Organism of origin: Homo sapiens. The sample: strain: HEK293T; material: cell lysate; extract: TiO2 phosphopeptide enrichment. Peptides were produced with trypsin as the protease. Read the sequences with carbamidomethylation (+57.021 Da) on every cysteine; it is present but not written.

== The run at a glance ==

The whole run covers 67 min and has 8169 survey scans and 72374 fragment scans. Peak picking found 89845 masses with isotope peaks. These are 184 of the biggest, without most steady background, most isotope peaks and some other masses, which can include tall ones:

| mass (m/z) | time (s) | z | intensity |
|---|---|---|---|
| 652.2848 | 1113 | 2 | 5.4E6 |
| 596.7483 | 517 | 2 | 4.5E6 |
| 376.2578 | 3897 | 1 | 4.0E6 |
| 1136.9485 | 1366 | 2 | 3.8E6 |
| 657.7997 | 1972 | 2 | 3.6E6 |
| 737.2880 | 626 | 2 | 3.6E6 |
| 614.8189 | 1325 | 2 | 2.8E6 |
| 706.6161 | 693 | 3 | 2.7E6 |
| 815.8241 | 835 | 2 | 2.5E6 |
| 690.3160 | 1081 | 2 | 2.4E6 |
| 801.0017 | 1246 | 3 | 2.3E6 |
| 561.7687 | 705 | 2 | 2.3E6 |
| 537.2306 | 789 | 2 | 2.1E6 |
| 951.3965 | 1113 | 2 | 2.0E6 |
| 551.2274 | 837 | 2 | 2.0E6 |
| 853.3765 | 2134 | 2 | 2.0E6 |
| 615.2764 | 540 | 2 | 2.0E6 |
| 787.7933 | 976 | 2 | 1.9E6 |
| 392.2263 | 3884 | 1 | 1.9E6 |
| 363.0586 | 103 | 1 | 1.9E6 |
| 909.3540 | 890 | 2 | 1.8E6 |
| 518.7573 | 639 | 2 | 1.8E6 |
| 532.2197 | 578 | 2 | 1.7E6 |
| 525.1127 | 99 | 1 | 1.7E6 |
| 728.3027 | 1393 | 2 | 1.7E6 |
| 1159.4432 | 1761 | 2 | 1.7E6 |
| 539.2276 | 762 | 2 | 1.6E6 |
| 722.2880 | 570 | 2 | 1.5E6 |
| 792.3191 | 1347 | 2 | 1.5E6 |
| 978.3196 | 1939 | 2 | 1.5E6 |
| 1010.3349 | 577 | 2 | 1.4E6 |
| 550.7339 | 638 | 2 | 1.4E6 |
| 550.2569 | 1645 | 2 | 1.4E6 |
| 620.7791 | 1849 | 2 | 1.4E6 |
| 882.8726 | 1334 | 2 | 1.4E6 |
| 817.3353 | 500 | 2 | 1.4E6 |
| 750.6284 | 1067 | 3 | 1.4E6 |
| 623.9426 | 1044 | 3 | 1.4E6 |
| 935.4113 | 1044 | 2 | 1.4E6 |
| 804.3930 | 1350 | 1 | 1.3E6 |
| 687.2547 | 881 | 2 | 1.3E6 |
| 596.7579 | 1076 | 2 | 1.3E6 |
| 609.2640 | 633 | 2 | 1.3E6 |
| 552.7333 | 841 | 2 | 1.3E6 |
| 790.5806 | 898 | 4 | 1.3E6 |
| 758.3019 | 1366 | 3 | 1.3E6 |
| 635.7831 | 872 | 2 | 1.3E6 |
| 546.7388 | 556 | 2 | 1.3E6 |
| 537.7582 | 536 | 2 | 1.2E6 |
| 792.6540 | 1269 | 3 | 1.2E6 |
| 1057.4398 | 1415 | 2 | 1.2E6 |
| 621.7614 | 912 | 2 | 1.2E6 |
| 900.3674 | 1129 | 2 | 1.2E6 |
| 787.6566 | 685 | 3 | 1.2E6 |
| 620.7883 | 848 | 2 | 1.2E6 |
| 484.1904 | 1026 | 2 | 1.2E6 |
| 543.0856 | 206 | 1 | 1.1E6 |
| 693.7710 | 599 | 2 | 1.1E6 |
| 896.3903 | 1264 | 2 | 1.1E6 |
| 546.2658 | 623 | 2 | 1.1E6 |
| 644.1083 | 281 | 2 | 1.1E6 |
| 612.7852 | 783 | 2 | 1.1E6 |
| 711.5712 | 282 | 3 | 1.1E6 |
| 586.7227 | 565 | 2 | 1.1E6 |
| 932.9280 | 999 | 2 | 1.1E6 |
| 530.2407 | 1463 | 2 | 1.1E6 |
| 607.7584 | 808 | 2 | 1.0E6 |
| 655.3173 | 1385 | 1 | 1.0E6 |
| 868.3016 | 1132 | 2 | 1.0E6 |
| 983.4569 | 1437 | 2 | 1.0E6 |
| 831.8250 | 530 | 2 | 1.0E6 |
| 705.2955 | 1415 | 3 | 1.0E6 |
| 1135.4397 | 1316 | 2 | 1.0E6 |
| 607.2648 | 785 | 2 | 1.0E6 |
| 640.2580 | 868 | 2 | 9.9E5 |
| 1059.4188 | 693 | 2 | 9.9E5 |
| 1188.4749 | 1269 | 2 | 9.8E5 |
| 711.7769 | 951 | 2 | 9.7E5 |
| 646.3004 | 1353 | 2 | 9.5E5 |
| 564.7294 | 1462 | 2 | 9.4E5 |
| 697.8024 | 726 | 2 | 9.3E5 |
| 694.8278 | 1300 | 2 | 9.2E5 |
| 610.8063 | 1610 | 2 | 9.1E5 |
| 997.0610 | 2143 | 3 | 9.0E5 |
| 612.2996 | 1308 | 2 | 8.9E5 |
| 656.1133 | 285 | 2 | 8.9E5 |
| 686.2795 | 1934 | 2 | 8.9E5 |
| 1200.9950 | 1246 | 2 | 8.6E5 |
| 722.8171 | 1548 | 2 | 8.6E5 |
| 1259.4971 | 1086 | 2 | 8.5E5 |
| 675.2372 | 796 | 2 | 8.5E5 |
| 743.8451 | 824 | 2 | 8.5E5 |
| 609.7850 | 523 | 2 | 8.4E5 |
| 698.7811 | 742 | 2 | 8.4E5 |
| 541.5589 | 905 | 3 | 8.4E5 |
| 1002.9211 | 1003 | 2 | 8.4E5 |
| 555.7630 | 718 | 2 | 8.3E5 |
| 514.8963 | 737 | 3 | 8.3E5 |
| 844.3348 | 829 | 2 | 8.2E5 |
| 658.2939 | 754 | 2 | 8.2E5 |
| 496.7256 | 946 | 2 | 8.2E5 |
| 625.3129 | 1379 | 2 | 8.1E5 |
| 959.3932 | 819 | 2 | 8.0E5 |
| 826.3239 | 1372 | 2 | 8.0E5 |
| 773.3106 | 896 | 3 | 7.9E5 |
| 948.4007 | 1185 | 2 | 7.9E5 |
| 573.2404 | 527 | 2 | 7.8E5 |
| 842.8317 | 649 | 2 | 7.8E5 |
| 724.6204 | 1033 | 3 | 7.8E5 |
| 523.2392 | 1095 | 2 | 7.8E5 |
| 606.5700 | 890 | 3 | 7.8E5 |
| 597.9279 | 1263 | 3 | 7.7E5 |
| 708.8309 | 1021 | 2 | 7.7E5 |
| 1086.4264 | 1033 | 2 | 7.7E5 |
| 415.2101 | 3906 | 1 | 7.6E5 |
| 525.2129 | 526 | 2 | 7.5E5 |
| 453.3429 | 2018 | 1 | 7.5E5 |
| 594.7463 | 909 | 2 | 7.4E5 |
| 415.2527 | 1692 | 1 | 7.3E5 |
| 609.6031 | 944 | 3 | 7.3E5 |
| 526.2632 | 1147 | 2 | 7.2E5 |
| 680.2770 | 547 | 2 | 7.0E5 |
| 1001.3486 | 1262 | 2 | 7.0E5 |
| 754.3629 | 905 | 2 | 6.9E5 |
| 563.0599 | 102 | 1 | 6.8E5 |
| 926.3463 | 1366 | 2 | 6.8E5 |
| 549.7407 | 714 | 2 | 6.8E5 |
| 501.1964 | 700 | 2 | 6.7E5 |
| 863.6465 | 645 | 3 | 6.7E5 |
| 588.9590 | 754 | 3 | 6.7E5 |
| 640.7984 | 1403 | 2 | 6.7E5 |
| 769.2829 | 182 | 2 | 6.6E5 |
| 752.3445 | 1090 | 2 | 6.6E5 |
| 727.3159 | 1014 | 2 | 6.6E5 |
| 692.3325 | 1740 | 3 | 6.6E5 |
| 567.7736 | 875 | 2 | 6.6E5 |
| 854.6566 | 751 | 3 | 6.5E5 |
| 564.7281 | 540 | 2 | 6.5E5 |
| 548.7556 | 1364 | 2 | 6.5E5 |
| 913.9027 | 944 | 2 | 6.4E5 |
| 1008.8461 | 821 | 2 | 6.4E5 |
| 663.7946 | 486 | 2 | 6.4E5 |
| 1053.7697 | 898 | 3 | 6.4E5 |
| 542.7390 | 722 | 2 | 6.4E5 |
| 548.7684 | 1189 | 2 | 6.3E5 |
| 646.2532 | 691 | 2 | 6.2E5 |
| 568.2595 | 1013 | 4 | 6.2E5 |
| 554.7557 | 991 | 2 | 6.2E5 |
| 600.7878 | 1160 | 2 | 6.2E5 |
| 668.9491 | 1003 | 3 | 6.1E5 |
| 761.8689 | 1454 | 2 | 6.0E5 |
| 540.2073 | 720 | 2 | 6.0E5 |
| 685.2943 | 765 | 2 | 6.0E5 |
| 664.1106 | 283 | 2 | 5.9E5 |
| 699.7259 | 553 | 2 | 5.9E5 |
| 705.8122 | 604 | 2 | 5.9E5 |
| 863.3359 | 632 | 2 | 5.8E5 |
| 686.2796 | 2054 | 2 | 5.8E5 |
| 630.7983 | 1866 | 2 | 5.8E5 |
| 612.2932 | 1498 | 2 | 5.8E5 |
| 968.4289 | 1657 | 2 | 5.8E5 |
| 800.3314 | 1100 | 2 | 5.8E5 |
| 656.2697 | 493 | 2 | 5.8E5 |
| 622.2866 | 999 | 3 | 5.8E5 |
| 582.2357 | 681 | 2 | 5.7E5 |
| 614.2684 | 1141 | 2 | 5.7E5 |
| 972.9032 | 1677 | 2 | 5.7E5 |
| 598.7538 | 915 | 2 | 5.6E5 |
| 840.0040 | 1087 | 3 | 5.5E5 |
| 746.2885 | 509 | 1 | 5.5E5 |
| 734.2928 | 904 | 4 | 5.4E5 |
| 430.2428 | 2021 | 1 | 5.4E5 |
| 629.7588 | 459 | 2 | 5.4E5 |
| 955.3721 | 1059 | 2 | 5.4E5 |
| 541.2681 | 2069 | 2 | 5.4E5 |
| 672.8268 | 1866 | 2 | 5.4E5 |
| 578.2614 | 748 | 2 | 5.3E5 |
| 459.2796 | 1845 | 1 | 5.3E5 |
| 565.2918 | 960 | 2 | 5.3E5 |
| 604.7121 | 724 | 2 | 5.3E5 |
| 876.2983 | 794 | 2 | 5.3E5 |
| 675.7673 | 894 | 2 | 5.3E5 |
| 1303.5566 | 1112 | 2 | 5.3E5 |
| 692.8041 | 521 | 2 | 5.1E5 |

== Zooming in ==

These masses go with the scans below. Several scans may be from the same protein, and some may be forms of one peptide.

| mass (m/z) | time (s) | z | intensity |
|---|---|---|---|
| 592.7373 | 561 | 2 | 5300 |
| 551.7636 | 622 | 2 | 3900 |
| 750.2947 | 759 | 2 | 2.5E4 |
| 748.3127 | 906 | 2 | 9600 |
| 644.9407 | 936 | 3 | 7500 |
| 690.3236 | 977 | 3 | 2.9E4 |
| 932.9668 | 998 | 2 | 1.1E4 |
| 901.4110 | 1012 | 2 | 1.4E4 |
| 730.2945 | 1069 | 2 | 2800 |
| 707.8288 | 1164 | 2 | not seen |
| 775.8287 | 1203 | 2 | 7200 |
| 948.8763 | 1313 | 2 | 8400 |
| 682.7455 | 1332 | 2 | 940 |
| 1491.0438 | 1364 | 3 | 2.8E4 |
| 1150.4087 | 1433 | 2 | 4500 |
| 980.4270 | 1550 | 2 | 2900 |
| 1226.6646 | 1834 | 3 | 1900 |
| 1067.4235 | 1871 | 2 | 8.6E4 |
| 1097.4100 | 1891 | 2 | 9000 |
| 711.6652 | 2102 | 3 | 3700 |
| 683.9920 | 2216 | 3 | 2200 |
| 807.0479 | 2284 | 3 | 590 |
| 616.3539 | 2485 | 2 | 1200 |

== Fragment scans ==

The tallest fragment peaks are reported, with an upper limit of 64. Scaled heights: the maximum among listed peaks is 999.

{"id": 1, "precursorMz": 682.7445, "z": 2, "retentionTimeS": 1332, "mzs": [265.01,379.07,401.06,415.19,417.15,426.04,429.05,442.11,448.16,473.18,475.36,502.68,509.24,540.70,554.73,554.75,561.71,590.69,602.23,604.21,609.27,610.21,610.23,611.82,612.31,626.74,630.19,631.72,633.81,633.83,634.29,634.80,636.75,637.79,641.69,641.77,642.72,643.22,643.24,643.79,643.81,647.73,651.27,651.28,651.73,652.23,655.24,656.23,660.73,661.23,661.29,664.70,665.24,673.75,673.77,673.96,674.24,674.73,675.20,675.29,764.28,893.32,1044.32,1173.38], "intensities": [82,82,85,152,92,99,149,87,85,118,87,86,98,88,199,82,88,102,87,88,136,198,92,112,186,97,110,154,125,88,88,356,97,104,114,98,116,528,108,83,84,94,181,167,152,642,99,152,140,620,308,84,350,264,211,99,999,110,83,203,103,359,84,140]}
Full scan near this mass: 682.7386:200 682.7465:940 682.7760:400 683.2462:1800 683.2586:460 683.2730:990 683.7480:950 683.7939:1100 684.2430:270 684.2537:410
Fragment matches: no assignments
First choice: not identified

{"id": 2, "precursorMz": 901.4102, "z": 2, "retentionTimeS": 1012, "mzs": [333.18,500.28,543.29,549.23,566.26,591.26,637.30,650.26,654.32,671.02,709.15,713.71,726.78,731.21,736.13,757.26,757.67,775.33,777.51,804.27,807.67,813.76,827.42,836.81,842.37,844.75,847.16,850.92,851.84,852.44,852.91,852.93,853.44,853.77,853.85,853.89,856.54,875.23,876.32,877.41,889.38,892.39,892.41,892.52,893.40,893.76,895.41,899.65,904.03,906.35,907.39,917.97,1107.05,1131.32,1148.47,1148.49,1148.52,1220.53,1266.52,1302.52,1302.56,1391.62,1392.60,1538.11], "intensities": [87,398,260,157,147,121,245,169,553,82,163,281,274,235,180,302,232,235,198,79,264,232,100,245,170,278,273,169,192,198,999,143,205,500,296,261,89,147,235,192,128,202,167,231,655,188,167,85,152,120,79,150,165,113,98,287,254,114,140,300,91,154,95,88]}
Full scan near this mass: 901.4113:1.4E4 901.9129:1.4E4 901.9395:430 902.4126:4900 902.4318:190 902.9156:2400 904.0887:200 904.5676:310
Fragment matches: y5 (500.28); y8 (827.42); y11 (1148.49); b7 (654.32); b13 (1302.52); b6-NH3 (566.26); b7-NH3 (637.30); b10-H3PO4 (877.41); parent-H2O++ (892.41)
First choice: PSQVNGAPGS(+79.97)PTEPAGQK
Reliability: 35%
Alternative assignments: PSQVNGAPGSPT(+79.97)EPAGQK (20%)
The site of the modification is ambiguous.
Protein: Myb-binding protein 1A (MYBBP1A, Q9BQG0), if the peptide is right

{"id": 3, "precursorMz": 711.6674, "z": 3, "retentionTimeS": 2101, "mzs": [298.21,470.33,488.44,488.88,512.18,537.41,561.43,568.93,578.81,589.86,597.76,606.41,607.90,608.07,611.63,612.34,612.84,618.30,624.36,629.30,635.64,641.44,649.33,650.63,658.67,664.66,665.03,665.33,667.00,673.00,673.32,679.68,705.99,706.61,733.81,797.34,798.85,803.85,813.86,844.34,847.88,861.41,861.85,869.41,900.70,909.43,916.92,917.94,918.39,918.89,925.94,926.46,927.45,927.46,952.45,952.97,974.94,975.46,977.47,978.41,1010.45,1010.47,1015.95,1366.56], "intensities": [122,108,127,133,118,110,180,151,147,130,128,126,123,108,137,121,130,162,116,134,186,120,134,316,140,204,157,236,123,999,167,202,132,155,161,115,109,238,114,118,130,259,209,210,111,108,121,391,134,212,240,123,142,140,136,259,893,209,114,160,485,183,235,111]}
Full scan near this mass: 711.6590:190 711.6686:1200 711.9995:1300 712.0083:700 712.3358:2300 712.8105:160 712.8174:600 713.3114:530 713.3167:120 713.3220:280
Fragment matches: y8 (978.41); y13++ (797.34); y14++ (861.85); y15++ (918.39); y16++ (974.94); y17++ (1010.45); b3 (298.21); b16++ (917.94); y15-H3PO4++ (869.41); y16-H3PO4++ (925.94); b16-NH3++ (909.43); b17-H3PO4++ (952.45); parent-NH3+++ (705.99); y15++ iso1 (918.89)
First choice: IALLEEENSRPHTNETS(+79.97)L
Reliability: 75%
Alternative assignments: IALLEEENSRPHTNET(+79.97)SL (10%)
The site of the modification is ambiguous.
Protein: Colorectal mutant cancer protein (MCC, P23508)

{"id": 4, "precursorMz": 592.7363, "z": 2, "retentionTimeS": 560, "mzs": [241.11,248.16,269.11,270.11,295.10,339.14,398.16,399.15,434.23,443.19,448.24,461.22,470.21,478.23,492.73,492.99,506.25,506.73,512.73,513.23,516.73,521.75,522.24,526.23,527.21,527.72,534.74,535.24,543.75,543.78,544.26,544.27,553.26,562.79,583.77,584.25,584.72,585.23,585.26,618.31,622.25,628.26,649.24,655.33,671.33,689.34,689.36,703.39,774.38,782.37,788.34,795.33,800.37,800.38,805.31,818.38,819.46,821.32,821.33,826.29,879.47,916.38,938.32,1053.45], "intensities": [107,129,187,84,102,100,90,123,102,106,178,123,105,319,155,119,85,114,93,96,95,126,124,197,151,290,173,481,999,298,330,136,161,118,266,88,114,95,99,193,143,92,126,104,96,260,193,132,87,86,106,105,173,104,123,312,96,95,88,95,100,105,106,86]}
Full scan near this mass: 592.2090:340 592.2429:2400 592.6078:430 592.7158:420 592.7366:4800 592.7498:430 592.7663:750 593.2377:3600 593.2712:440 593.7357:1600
Fragment matches: y2 (248.16); y4 (448.24); y8 (916.38); y9++ (527.21); b2 (269.11); b3 (398.16); y6-H3PO4 (618.31); y7-H3PO4 (689.34); y8-H3PO4 (818.38); y9-H3PO4++ (478.23); a2 (241.11); parent-H3PO4++ (543.75)
First choice: MHEATS(+79.97)AETK
Reliability: 60%
Alternative assignments: MHEAT(+79.97)SAETK (30%); MHEATSAET(+79.97)K (10%)
The site of the modification is ambiguous.
Protein: Ubiquitin carboxyl-terminal hydrolase 28 (USP28, Q96RU2)

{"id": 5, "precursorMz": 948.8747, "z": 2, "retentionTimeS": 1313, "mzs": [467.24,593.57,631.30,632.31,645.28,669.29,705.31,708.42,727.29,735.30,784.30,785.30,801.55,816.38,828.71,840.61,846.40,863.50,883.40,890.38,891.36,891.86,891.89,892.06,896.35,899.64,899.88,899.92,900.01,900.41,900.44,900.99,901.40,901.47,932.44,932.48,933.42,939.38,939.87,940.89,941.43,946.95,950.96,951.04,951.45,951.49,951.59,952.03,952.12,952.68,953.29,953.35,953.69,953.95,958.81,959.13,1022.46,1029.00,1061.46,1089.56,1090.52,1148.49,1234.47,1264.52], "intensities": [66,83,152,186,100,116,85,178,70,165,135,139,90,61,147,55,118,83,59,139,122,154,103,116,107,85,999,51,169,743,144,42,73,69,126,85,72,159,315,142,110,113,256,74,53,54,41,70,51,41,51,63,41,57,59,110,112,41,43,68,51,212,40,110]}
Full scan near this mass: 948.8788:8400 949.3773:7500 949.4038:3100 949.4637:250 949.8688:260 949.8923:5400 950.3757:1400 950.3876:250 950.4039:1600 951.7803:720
Fragment matches: y5 (645.28); y8 (932.44); y9 (1061.46); y10 (1148.49); y13++ (784.30); y15++ (891.36); y13-H3PO4++ (735.30); b11-H2O (1234.47); parent-H3PO4++ (899.88); parent-H2O++ (939.87); y15++ iso1 (891.86)
First choice: DLTHS(+79.97)DSESSLHMSDR
Reliability: 80%
Alternative assignments: DLTHSDS(+79.97)ESSLHMSDR (10%)
The site of the modification is ambiguous.
Protein: Stromal interaction molecule 1 (STIM1, Q13586)

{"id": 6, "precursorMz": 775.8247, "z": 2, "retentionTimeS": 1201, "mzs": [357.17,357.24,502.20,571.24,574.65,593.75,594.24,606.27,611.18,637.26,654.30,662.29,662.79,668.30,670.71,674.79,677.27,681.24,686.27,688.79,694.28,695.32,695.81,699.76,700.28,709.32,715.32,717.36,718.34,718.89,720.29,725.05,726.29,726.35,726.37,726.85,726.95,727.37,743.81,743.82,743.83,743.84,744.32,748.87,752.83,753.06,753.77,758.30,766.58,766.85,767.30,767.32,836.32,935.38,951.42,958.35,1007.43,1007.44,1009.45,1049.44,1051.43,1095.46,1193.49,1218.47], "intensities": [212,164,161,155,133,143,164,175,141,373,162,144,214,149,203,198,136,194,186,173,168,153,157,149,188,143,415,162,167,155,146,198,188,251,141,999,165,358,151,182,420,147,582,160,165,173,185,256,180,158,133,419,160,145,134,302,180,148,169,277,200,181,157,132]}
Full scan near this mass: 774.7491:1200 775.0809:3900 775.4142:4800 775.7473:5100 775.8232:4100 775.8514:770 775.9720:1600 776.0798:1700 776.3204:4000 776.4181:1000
Fragment matches: y6 (836.32); y7 (935.38); y8 (1049.44); y9++ (593.75); y10++ (637.26); y11++ (694.28); b4 (502.20); b6 (715.32); b7 (958.35); b9 (1218.47); y11-CH4SO++ (662.29); parent-CH4SO++ (743.82); parent-NH3++ (767.32); y11-CH4SO++ iso1 (662.79)
First choice: YNSHNVY(+79.97)IM(+15.99)ADK
Reliability: 99%
Alternative assignments: none found
Protein: Green fluorescent protein (GFP, P42212, Aequorea victoria)

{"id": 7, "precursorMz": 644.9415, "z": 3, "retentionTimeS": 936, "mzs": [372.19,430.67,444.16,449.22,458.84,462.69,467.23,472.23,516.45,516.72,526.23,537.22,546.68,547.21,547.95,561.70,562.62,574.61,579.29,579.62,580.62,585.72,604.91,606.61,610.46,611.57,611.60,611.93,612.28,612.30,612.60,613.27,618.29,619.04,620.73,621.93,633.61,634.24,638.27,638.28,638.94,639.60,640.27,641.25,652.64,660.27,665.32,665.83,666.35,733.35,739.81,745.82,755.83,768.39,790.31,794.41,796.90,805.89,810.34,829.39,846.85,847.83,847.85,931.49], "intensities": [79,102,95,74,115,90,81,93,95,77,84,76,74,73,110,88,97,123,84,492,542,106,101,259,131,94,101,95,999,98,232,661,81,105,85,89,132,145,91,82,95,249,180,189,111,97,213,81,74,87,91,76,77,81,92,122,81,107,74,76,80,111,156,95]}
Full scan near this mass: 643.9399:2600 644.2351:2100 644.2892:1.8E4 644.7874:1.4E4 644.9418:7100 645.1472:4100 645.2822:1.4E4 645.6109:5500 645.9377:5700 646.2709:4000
Fragment matches: y5 (666.35); y6 (794.41); y7 (931.49); b10++ (634.24); b9-NH3++ (561.70); parent-H3PO4+++ (612.28); parent-H2O+++ (638.94)
First choice: RSSLSS(+79.97)HS(+79.97)HQSQIYR
Reliability: 15%
Alternative assignments: RSSLS(+79.97)SHS(+79.97)HQSQIYR (10%); RS(+79.97)S(+79.97)LSSHSHQSQIYR (5%); RSS(+79.97)LSSHS(+79.97)HQSQIYR (5%)
The site of the modification is ambiguous.
Protein: Protein transport protein Sec16A (SEC16A, O15027), if the peptide is right

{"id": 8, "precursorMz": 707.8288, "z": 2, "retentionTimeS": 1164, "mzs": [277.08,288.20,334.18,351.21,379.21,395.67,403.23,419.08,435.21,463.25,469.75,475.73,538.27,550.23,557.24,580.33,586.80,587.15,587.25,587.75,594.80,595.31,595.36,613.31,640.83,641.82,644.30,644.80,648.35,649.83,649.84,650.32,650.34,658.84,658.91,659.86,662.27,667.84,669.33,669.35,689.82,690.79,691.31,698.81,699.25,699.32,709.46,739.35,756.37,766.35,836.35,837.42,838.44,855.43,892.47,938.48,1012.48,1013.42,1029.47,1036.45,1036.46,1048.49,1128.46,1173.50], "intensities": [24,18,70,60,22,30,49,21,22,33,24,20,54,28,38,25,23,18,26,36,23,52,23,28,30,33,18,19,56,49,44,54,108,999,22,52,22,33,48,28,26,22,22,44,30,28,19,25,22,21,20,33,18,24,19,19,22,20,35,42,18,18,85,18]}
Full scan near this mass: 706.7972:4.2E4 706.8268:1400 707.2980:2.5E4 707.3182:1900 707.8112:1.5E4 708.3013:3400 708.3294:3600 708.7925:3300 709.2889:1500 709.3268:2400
Fragment matches: y2 (288.20); y3 (403.23); y5 (669.33); y6 (756.37); y7 (855.43); y8 (1036.45); y9 (1173.50); y9++ (587.25); b4 (379.21); y6-NH3 (739.35); y7-H2O (837.42); y8-H3PO4 (938.48); y9-H3PO4++ (538.27); y10-H3PO4++ (594.80); b7-H3PO4 (648.35); b10-H3PO4 (1029.47); a4 (351.21); parent-H3PO4++ (658.84); parent-NH3++ (699.32); y9++ iso1 (587.75)
First choice: GALHT(+79.97)VSHEDIR
Reliability: 95%
Alternative assignments: none found
Protein: Liprin-alpha-1 (PPFIA1, Q13136)

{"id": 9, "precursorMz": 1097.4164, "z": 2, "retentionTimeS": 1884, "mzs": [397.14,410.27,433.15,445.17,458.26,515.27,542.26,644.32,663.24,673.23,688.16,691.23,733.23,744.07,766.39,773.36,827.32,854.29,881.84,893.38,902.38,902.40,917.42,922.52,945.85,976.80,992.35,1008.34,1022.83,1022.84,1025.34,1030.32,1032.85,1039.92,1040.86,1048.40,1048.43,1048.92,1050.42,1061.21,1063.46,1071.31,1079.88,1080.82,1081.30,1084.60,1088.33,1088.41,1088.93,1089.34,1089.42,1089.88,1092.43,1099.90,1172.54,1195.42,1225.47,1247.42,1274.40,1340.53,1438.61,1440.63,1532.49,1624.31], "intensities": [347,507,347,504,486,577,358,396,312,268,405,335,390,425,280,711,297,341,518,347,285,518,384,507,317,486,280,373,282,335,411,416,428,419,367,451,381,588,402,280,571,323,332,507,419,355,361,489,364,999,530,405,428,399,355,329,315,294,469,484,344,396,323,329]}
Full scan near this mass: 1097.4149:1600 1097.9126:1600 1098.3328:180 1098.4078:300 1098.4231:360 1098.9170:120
Fragment matches: y3 (458.26); y4 (515.27); y5 (644.32); y6 (773.36); y7 (902.40); y10 (1225.47); y11 (1340.53); y15++ (945.85); b4 (433.15); b6 (691.23); b7 (854.29); b6-H2O (673.23); b11-H2O (1274.40); b13-H2O (1532.49); a6 (663.24); parent-H3PO4++ (1048.43); parent-H2O++ (1088.41); parent-H3PO4++ iso1 (1048.92)
First choice: ESSEEEYDS(+79.97)GVEEEGWPR
Reliability: 98%
Alternative assignments: none found
Protein: ATP-dependent clpX-like chaperone, mitochondrial (CLPX, O76031)

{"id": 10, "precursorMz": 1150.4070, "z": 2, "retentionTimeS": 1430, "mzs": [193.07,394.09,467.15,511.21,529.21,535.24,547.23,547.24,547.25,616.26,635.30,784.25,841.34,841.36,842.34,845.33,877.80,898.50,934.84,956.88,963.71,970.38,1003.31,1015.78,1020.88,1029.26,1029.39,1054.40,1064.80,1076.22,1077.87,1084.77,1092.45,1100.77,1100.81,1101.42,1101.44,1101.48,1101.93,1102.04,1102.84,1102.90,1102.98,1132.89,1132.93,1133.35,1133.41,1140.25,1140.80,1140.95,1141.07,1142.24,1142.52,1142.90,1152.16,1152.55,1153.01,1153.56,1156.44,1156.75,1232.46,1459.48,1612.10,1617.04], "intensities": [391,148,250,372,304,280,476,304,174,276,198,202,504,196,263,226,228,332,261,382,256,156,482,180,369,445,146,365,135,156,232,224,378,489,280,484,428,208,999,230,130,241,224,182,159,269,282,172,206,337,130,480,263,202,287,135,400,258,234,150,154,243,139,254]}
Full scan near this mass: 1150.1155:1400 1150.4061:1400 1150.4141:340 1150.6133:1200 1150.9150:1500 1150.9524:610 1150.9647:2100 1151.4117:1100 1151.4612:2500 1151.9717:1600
Fragment matches: y6 (841.34); y7 (970.38); y9 (1156.44); y18++ (1020.88); b6 (547.24); b15 (1459.48); y19-H3PO4++ (1029.39); b7-H3PO4 (616.26); b14-H3PO4 (1232.46); parent-H3PO4++ (1101.42)
First choice: GSDSSLS(+79.97)GNSDGGEEFCEEEK
Reliability: 50%
Alternative assignments: GSDSSLSGNS(+79.97)DGGEEFCEEEK (30%); GSDSS(+79.97)LSGNSDGGEEFCEEEK (5%)
The site of the modification is ambiguous.
Protein: Serum response factor-binding protein 1 (SRFBP1, Q8NEF9)

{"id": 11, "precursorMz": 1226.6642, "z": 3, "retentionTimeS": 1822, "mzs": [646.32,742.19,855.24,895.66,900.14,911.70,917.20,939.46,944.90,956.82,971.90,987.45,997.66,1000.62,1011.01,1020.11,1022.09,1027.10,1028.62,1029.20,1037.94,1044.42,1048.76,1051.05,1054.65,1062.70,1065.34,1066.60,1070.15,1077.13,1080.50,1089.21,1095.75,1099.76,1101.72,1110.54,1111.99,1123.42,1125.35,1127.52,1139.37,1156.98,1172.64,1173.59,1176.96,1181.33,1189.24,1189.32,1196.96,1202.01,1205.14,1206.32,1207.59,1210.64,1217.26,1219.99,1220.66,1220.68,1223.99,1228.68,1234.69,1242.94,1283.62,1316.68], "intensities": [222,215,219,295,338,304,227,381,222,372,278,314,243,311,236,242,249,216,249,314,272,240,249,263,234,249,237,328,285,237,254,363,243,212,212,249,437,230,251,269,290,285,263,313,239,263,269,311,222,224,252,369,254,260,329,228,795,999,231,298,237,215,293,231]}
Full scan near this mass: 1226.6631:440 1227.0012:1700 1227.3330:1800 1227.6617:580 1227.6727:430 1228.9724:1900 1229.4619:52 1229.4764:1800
Fragment matches: no assignments
First choice: unknown

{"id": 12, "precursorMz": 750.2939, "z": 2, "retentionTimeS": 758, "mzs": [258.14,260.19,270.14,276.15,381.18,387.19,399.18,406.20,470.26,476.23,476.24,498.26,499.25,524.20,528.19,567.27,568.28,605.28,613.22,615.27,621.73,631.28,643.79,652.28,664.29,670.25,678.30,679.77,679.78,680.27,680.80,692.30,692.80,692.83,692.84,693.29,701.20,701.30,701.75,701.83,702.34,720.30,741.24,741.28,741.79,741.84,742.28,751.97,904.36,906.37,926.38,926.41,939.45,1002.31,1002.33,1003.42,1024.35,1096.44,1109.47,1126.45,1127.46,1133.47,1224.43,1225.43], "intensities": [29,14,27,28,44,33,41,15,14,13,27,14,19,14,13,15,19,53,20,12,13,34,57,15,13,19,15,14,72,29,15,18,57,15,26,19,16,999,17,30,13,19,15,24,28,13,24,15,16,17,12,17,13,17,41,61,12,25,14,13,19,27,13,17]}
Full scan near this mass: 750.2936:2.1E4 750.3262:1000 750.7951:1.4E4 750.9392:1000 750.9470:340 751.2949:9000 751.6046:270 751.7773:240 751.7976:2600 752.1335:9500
Fragment matches: no assignments
First choice: no confident match

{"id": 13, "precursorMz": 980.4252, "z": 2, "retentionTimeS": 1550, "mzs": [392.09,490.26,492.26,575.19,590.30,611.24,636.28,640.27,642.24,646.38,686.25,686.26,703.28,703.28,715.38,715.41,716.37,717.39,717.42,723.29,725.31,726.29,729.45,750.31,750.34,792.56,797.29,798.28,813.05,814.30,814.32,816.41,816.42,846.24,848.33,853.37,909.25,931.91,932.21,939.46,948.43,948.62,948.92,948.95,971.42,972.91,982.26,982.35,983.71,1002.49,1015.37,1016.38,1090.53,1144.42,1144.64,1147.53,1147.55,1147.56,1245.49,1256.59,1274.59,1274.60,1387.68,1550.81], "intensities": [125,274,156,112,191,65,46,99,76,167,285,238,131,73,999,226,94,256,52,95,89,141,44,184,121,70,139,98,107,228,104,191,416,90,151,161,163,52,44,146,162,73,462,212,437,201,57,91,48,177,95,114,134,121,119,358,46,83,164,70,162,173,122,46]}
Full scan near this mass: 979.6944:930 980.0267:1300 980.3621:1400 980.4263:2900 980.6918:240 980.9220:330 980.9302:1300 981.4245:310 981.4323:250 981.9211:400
Fragment matches: y4 (490.26); y6 (715.38); y7 (816.42); y9 (1002.49); y12 (1274.60); y13 (1387.68); b5 (686.25); b6 (814.32); b9 (1015.37); b10 (1144.42); b11 (1245.49); y12-H2O (1256.59); b3-H2O (392.09); b6-CH4SO (750.31); b6-NH3 (797.29); parent-CH4SO++ (948.43); parent-H2O++ (971.42); b9 iso1 (1016.38)
First choice: M(+15.99)M(+15.99)DYLQGSGETPQTDVR
Reliability: 99%
Alternative assignments: none found
Protein: Neutral alpha-glucosidase AB (GANAB, Q14697)

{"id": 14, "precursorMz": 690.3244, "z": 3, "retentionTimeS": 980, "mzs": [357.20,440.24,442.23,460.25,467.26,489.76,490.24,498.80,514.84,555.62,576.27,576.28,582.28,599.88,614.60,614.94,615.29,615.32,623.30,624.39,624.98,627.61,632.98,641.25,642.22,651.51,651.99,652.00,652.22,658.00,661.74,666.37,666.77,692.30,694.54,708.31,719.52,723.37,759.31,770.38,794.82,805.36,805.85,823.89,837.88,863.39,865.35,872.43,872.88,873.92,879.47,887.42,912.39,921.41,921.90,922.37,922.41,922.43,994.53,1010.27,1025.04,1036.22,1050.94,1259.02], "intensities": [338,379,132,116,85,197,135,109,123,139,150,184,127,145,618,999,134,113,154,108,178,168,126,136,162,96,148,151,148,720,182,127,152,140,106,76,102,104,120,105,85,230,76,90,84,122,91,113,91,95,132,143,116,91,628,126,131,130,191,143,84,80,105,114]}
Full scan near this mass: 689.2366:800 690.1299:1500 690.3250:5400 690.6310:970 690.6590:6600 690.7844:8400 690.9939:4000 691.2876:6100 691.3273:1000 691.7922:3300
Fragment matches: y4 (460.25); y6++ (357.20); y11++ (666.77); y14++ (759.31); y15++ (794.82); y17++ (872.88); y18++ (921.41); y18+++ (614.60); b16++ (805.36); y4-H2O (442.23); y7-NH3 (863.39); y8-H3PO4 (879.47); y8-H3PO4++ (440.24); y17-H3PO4++ (823.89); y18-H3PO4++ (872.43); y18-H2O++ (912.39); b12-H3PO4 (994.53); y18+++ iso1 (614.94)
First choice: VKPVGAAGGSST(+79.97)PS(+79.97)PRPSTR
Reliability: 50%
Alternative assignments: VKPVGAAGGS(+79.97)STPS(+79.97)PRPSTR (20%); VKPVGAAGGSS(+79.97)TPS(+79.97)PRPSTR (15%)
The site of the modification is ambiguous.
Protein: Killer cell lectin-like receptor subfamily G member 2 (KLRG2, A4D1S0)

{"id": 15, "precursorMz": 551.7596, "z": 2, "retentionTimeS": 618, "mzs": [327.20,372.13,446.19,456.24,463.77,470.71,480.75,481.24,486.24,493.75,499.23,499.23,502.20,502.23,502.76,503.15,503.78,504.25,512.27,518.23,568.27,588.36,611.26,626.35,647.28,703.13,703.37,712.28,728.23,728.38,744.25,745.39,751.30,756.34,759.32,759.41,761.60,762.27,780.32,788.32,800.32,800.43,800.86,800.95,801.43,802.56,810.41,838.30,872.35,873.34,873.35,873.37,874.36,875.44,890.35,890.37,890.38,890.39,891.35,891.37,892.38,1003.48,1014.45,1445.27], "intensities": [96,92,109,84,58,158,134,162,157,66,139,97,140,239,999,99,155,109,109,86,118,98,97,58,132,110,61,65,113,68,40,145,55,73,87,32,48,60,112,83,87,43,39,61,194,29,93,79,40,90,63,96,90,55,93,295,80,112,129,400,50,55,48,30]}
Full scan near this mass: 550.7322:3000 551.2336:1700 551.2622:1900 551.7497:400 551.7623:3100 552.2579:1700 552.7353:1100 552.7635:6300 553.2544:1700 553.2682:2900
Fragment matches: no assignments
First choice: not identified

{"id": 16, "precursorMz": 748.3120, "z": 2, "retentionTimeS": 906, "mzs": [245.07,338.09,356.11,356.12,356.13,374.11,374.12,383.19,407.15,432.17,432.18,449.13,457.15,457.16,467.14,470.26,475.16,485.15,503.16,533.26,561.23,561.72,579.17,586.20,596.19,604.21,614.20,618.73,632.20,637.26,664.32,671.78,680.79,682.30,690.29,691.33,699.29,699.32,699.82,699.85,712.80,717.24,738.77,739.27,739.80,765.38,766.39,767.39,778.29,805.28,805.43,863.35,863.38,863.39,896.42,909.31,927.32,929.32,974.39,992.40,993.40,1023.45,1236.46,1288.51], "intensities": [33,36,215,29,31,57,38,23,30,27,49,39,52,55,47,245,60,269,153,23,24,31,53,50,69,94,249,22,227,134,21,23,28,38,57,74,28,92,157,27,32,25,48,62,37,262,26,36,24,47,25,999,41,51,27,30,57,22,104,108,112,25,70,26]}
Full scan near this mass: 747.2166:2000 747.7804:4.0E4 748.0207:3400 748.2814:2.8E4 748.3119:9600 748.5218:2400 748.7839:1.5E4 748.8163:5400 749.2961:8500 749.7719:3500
Fragment matches: y5 (533.26); y7 (691.33); y13++ (712.80); b7 (805.28); b11++ (561.23); b11-H3PO4 (1023.45); parent-H3PO4++ (699.32); parent-NH3++ (739.80); b11++ iso1 (561.72)
First choice: AHSDS(+79.97)NLSASAAER
Reliability: 55%
Alternative assignments: AHS(+79.97)DSNLSASAAER (35%)
The site of the modification is ambiguous.
Protein: Protein FAM199X (FAM199X, Q6PEV8)

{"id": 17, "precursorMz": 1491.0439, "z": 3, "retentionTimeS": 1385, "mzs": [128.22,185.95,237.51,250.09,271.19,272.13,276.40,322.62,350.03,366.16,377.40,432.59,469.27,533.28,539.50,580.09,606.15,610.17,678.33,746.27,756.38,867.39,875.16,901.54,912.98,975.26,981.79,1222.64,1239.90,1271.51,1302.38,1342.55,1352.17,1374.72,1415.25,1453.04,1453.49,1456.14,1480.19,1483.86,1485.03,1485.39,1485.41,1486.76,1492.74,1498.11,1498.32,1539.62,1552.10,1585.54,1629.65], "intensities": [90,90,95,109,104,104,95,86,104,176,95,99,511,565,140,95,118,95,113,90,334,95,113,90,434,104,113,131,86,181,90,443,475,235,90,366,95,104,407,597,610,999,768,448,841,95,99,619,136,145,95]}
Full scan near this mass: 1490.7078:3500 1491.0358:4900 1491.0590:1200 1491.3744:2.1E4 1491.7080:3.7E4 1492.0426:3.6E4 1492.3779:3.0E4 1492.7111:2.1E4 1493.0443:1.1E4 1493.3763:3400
Fragment matches: no assignments
First choice: unknown

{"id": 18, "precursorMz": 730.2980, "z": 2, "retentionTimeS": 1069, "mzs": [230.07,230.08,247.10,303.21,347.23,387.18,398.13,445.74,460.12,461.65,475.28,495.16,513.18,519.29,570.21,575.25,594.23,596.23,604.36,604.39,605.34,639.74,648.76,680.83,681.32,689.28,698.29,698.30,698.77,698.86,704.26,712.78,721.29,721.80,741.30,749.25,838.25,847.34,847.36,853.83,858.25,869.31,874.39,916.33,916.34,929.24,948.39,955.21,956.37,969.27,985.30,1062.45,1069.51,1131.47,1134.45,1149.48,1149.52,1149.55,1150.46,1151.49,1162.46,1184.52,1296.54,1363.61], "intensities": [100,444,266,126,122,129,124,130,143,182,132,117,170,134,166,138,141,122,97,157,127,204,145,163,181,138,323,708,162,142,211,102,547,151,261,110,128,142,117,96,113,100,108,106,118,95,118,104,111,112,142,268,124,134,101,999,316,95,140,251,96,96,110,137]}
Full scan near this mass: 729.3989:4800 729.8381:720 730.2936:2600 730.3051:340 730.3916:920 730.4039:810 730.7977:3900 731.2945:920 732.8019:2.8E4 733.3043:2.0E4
Fragment matches: y3 (347.23); y4 (475.28); y6 (847.36); y8 (1062.45); y9 (1149.48); y9++ (575.25); y10 (1296.54); y10++ (648.76); b3 (398.13); b7 (985.30); y9-H2O (1131.47); b4-NH3 (495.16); b6-H2O (838.25); parent-H2O++ (721.29)
First choice: YM(+15.99)SNTY(+79.97)EQLSK
Reliability: 98%
Alternative assignments: none found
Protein: Ubiquitin carboxyl-terminal hydrolase 4 (USP4, Q13107)

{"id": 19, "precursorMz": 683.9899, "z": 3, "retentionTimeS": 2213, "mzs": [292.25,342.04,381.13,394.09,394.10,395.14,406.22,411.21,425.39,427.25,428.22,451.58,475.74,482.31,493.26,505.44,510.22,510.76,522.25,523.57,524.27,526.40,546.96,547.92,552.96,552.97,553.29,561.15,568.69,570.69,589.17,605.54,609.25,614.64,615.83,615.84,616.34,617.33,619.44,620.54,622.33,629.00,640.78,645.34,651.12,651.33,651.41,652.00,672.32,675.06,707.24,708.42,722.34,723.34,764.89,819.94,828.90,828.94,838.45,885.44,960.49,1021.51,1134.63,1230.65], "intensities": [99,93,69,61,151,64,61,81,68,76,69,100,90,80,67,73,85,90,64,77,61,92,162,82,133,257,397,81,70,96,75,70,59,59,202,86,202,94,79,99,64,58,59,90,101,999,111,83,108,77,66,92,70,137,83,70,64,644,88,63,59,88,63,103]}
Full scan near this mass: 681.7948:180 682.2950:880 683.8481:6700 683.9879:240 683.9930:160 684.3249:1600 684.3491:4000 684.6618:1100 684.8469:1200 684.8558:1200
Fragment matches: y4 (482.31); y7++ (411.21); y10++ (510.76); y12 (1230.65); y12++ (615.84); y16++ (828.94); b3 (394.10); b6 (707.24); y16-H2O++ (819.94); b6-H3PO4 (609.25); b7-H3PO4 (722.34); parent-H3PO4+++ (651.33); int PDTLP (524.27)
First choice: S(+79.97)PEPDTLPLAAGSDHPLPR
Reliability: 90%
Alternative assignments: none found
Protein: F-box/LRR-repeat protein 19 (FBXL19, Q6PCT2)

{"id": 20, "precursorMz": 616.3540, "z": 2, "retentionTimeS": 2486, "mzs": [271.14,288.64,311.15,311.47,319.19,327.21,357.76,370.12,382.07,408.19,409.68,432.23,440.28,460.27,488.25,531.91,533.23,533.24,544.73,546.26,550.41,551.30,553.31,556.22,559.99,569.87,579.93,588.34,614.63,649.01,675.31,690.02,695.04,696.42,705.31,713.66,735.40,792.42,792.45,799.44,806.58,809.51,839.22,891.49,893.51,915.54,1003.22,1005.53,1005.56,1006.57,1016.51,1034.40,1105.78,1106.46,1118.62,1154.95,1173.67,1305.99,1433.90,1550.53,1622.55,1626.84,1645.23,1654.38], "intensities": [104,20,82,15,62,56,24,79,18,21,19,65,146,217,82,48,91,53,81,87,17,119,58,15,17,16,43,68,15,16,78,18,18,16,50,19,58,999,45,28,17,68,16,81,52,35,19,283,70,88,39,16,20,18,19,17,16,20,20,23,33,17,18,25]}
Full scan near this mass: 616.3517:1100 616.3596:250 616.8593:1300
Fragment matches: y4 (460.27); y5 (588.34); y6 (735.40); y7 (792.42); y8 (891.49); y9 (1005.53); y10 (1118.62); b4 (440.28); y10-NH3++ (551.30); int VGFQ (432.23)
First choice: LLNVGFQEALK
Reliability: 99%
Alternative assignments: none found
Protein: Beta-1,4-galactosyltransferase 1 (B4GALT1, P15291)

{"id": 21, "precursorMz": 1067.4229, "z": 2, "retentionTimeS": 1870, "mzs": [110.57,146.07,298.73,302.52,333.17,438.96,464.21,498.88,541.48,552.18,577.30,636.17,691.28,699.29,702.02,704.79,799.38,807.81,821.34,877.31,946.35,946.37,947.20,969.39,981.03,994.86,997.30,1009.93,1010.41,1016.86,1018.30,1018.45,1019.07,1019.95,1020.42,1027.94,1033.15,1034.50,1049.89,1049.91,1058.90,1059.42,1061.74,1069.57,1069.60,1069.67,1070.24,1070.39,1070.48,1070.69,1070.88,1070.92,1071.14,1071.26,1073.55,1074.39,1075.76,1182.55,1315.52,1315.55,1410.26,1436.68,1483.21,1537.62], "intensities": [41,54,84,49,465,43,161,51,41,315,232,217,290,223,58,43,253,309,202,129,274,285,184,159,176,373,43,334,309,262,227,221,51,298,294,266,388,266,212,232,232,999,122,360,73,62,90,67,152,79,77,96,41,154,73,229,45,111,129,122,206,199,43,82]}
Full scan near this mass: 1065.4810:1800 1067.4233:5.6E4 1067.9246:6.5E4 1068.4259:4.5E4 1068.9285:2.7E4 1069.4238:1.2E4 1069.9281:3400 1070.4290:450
Fragment matches: y3 (333.17); y4 (464.21); y5 (577.30); y12++ (807.81); y14++ (946.35); b6 (877.31); parent-H3PO4++ (1018.45); parent-NH3++ (1058.90)
First choice: LEYNY(+79.97)NS(+79.97)HNVYIMADK
Reliability: 50%
Alternative assignments: LEYNY(+79.97)NSHNVY(+79.97)IMADK (20%); LEY(+79.97)NYNS(+79.97)HNVYIMADK (10%); LEYNYNS(+79.97)HNVY(+79.97)IMADK (5%)
The site of the modification is ambiguous.
Protein: Green fluorescent protein (GFP, P42212, Aequorea victoria)

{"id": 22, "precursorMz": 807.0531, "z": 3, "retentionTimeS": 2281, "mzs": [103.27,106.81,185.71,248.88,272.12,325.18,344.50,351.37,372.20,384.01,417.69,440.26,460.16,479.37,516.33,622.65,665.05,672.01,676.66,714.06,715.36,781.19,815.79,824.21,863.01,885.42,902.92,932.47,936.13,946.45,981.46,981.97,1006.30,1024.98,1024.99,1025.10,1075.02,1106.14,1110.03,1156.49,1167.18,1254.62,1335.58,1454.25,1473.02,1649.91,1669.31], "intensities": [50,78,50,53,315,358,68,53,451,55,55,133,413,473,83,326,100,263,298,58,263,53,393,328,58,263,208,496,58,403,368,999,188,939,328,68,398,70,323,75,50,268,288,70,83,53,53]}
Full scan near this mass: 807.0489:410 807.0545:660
Fragment matches: y18++ (981.46); y19++ (1024.98); y21++ (1110.03); b3 (272.12); y18-H3PO4++ (932.47)
First choice: EAAVSASDILQESAIHS(+79.97)PGTVEK
Reliability: 45%
Alternative assignments: EAAVSAS(+79.97)DILQESAIHSPGTVEK (10%)
The site of the modification is ambiguous.
Protein: Protein CUSTOS (CUSTOS, Q96C57), if the peptide is right

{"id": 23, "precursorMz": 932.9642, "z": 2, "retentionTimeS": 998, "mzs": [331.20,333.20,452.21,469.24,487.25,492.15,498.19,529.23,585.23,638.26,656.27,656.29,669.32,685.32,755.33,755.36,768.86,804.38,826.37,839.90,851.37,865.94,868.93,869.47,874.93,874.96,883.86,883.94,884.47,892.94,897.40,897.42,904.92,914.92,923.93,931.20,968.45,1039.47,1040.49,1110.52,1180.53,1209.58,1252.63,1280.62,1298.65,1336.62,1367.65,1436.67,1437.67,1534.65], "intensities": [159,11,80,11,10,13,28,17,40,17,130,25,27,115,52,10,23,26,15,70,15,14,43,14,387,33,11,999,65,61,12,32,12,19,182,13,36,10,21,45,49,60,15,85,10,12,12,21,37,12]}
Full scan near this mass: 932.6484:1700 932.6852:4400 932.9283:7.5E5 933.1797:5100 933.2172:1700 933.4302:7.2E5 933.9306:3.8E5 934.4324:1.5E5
Fragment matches: y9 (1110.52); y10 (1209.58); y11 (1280.62)
First choice: LDLENAVLM(+15.99)QELMAMK
Reliability: 45%
Alternative assignments: LDLENAVLMQELM(+15.99)AMK (5%)
The site of the modification is ambiguous.
Protein: Colorectal mutant cancer protein (MCC, P23508), if the peptide is right

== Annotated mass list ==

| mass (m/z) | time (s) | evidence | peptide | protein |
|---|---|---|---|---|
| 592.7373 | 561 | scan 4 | MHEATS(+79.97)AETK (site uncertain) | USP28 |
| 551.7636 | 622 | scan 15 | unknown | - |
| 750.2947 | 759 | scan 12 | unknown | - |
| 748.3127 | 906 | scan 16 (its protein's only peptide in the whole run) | AHSDS(+79.97)NLSASAAER (site uncertain) | FAM199X (rests on one peptide) |
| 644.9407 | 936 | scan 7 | RSSLSS(+79.97)HS(+79.97)HQSQIYR (only a guess) | SEC16A, if the peptide is right |
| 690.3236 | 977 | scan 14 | VKPVGAAGGSST(+79.97)PS(+79.97)PRPSTR (site uncertain) | KLRG2 |
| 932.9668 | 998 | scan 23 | LDLENAVLM(+15.99)QELMAMK (only a guess) | MCC, if the peptide is right |
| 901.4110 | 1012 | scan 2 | PSQVNGAPGS(+79.97)PTEPAGQK (only a guess) | MYBBP1A, if the peptide is right |
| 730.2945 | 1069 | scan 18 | YM(+15.99)SNTY(+79.97)EQLSK | USP4 |
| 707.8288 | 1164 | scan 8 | GALHT(+79.97)VSHEDIR | PPFIA1 |
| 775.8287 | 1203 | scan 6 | YNSHNVY(+79.97)IM(+15.99)ADK | GFP |
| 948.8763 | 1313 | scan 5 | DLTHS(+79.97)DSESSLHMSDR (site uncertain) | STIM1 |
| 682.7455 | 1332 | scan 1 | unknown | - |
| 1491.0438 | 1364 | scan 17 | unknown | - |
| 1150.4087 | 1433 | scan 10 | GSDSSLS(+79.97)GNSDGGEEFCEEEK (site uncertain) | SRFBP1 |
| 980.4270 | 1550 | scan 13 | M(+15.99)M(+15.99)DYLQGSGETPQTDVR | GANAB |
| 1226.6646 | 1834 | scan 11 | unknown | - |
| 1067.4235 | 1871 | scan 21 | LEYNY(+79.97)NS(+79.97)HNVYIMADK (site uncertain) | GFP |
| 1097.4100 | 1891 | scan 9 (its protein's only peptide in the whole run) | ESSEEEYDS(+79.97)GVEEEGWPR | CLPX (rests on one peptide) |
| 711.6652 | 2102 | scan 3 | IALLEEENSRPHTNETS(+79.97)L (site uncertain) | MCC |
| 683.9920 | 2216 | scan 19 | S(+79.97)PEPDTLPLAAGSDHPLPR | FBXL19 |
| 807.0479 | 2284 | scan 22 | EAAVSASDILQESAIHS(+79.97)PGTVEK (only a guess) | CUSTOS, if the peptide is right |
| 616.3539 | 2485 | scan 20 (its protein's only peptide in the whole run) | LLNVGFQEALK | B4GALT1 (rests on one peptide) |

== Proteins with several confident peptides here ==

- Scans 6 and 21: 2 peptides of Green fluorescent protein (GFP, P42212, Aequorea victoria). These scans cover residues 141-156 of its 238 residues.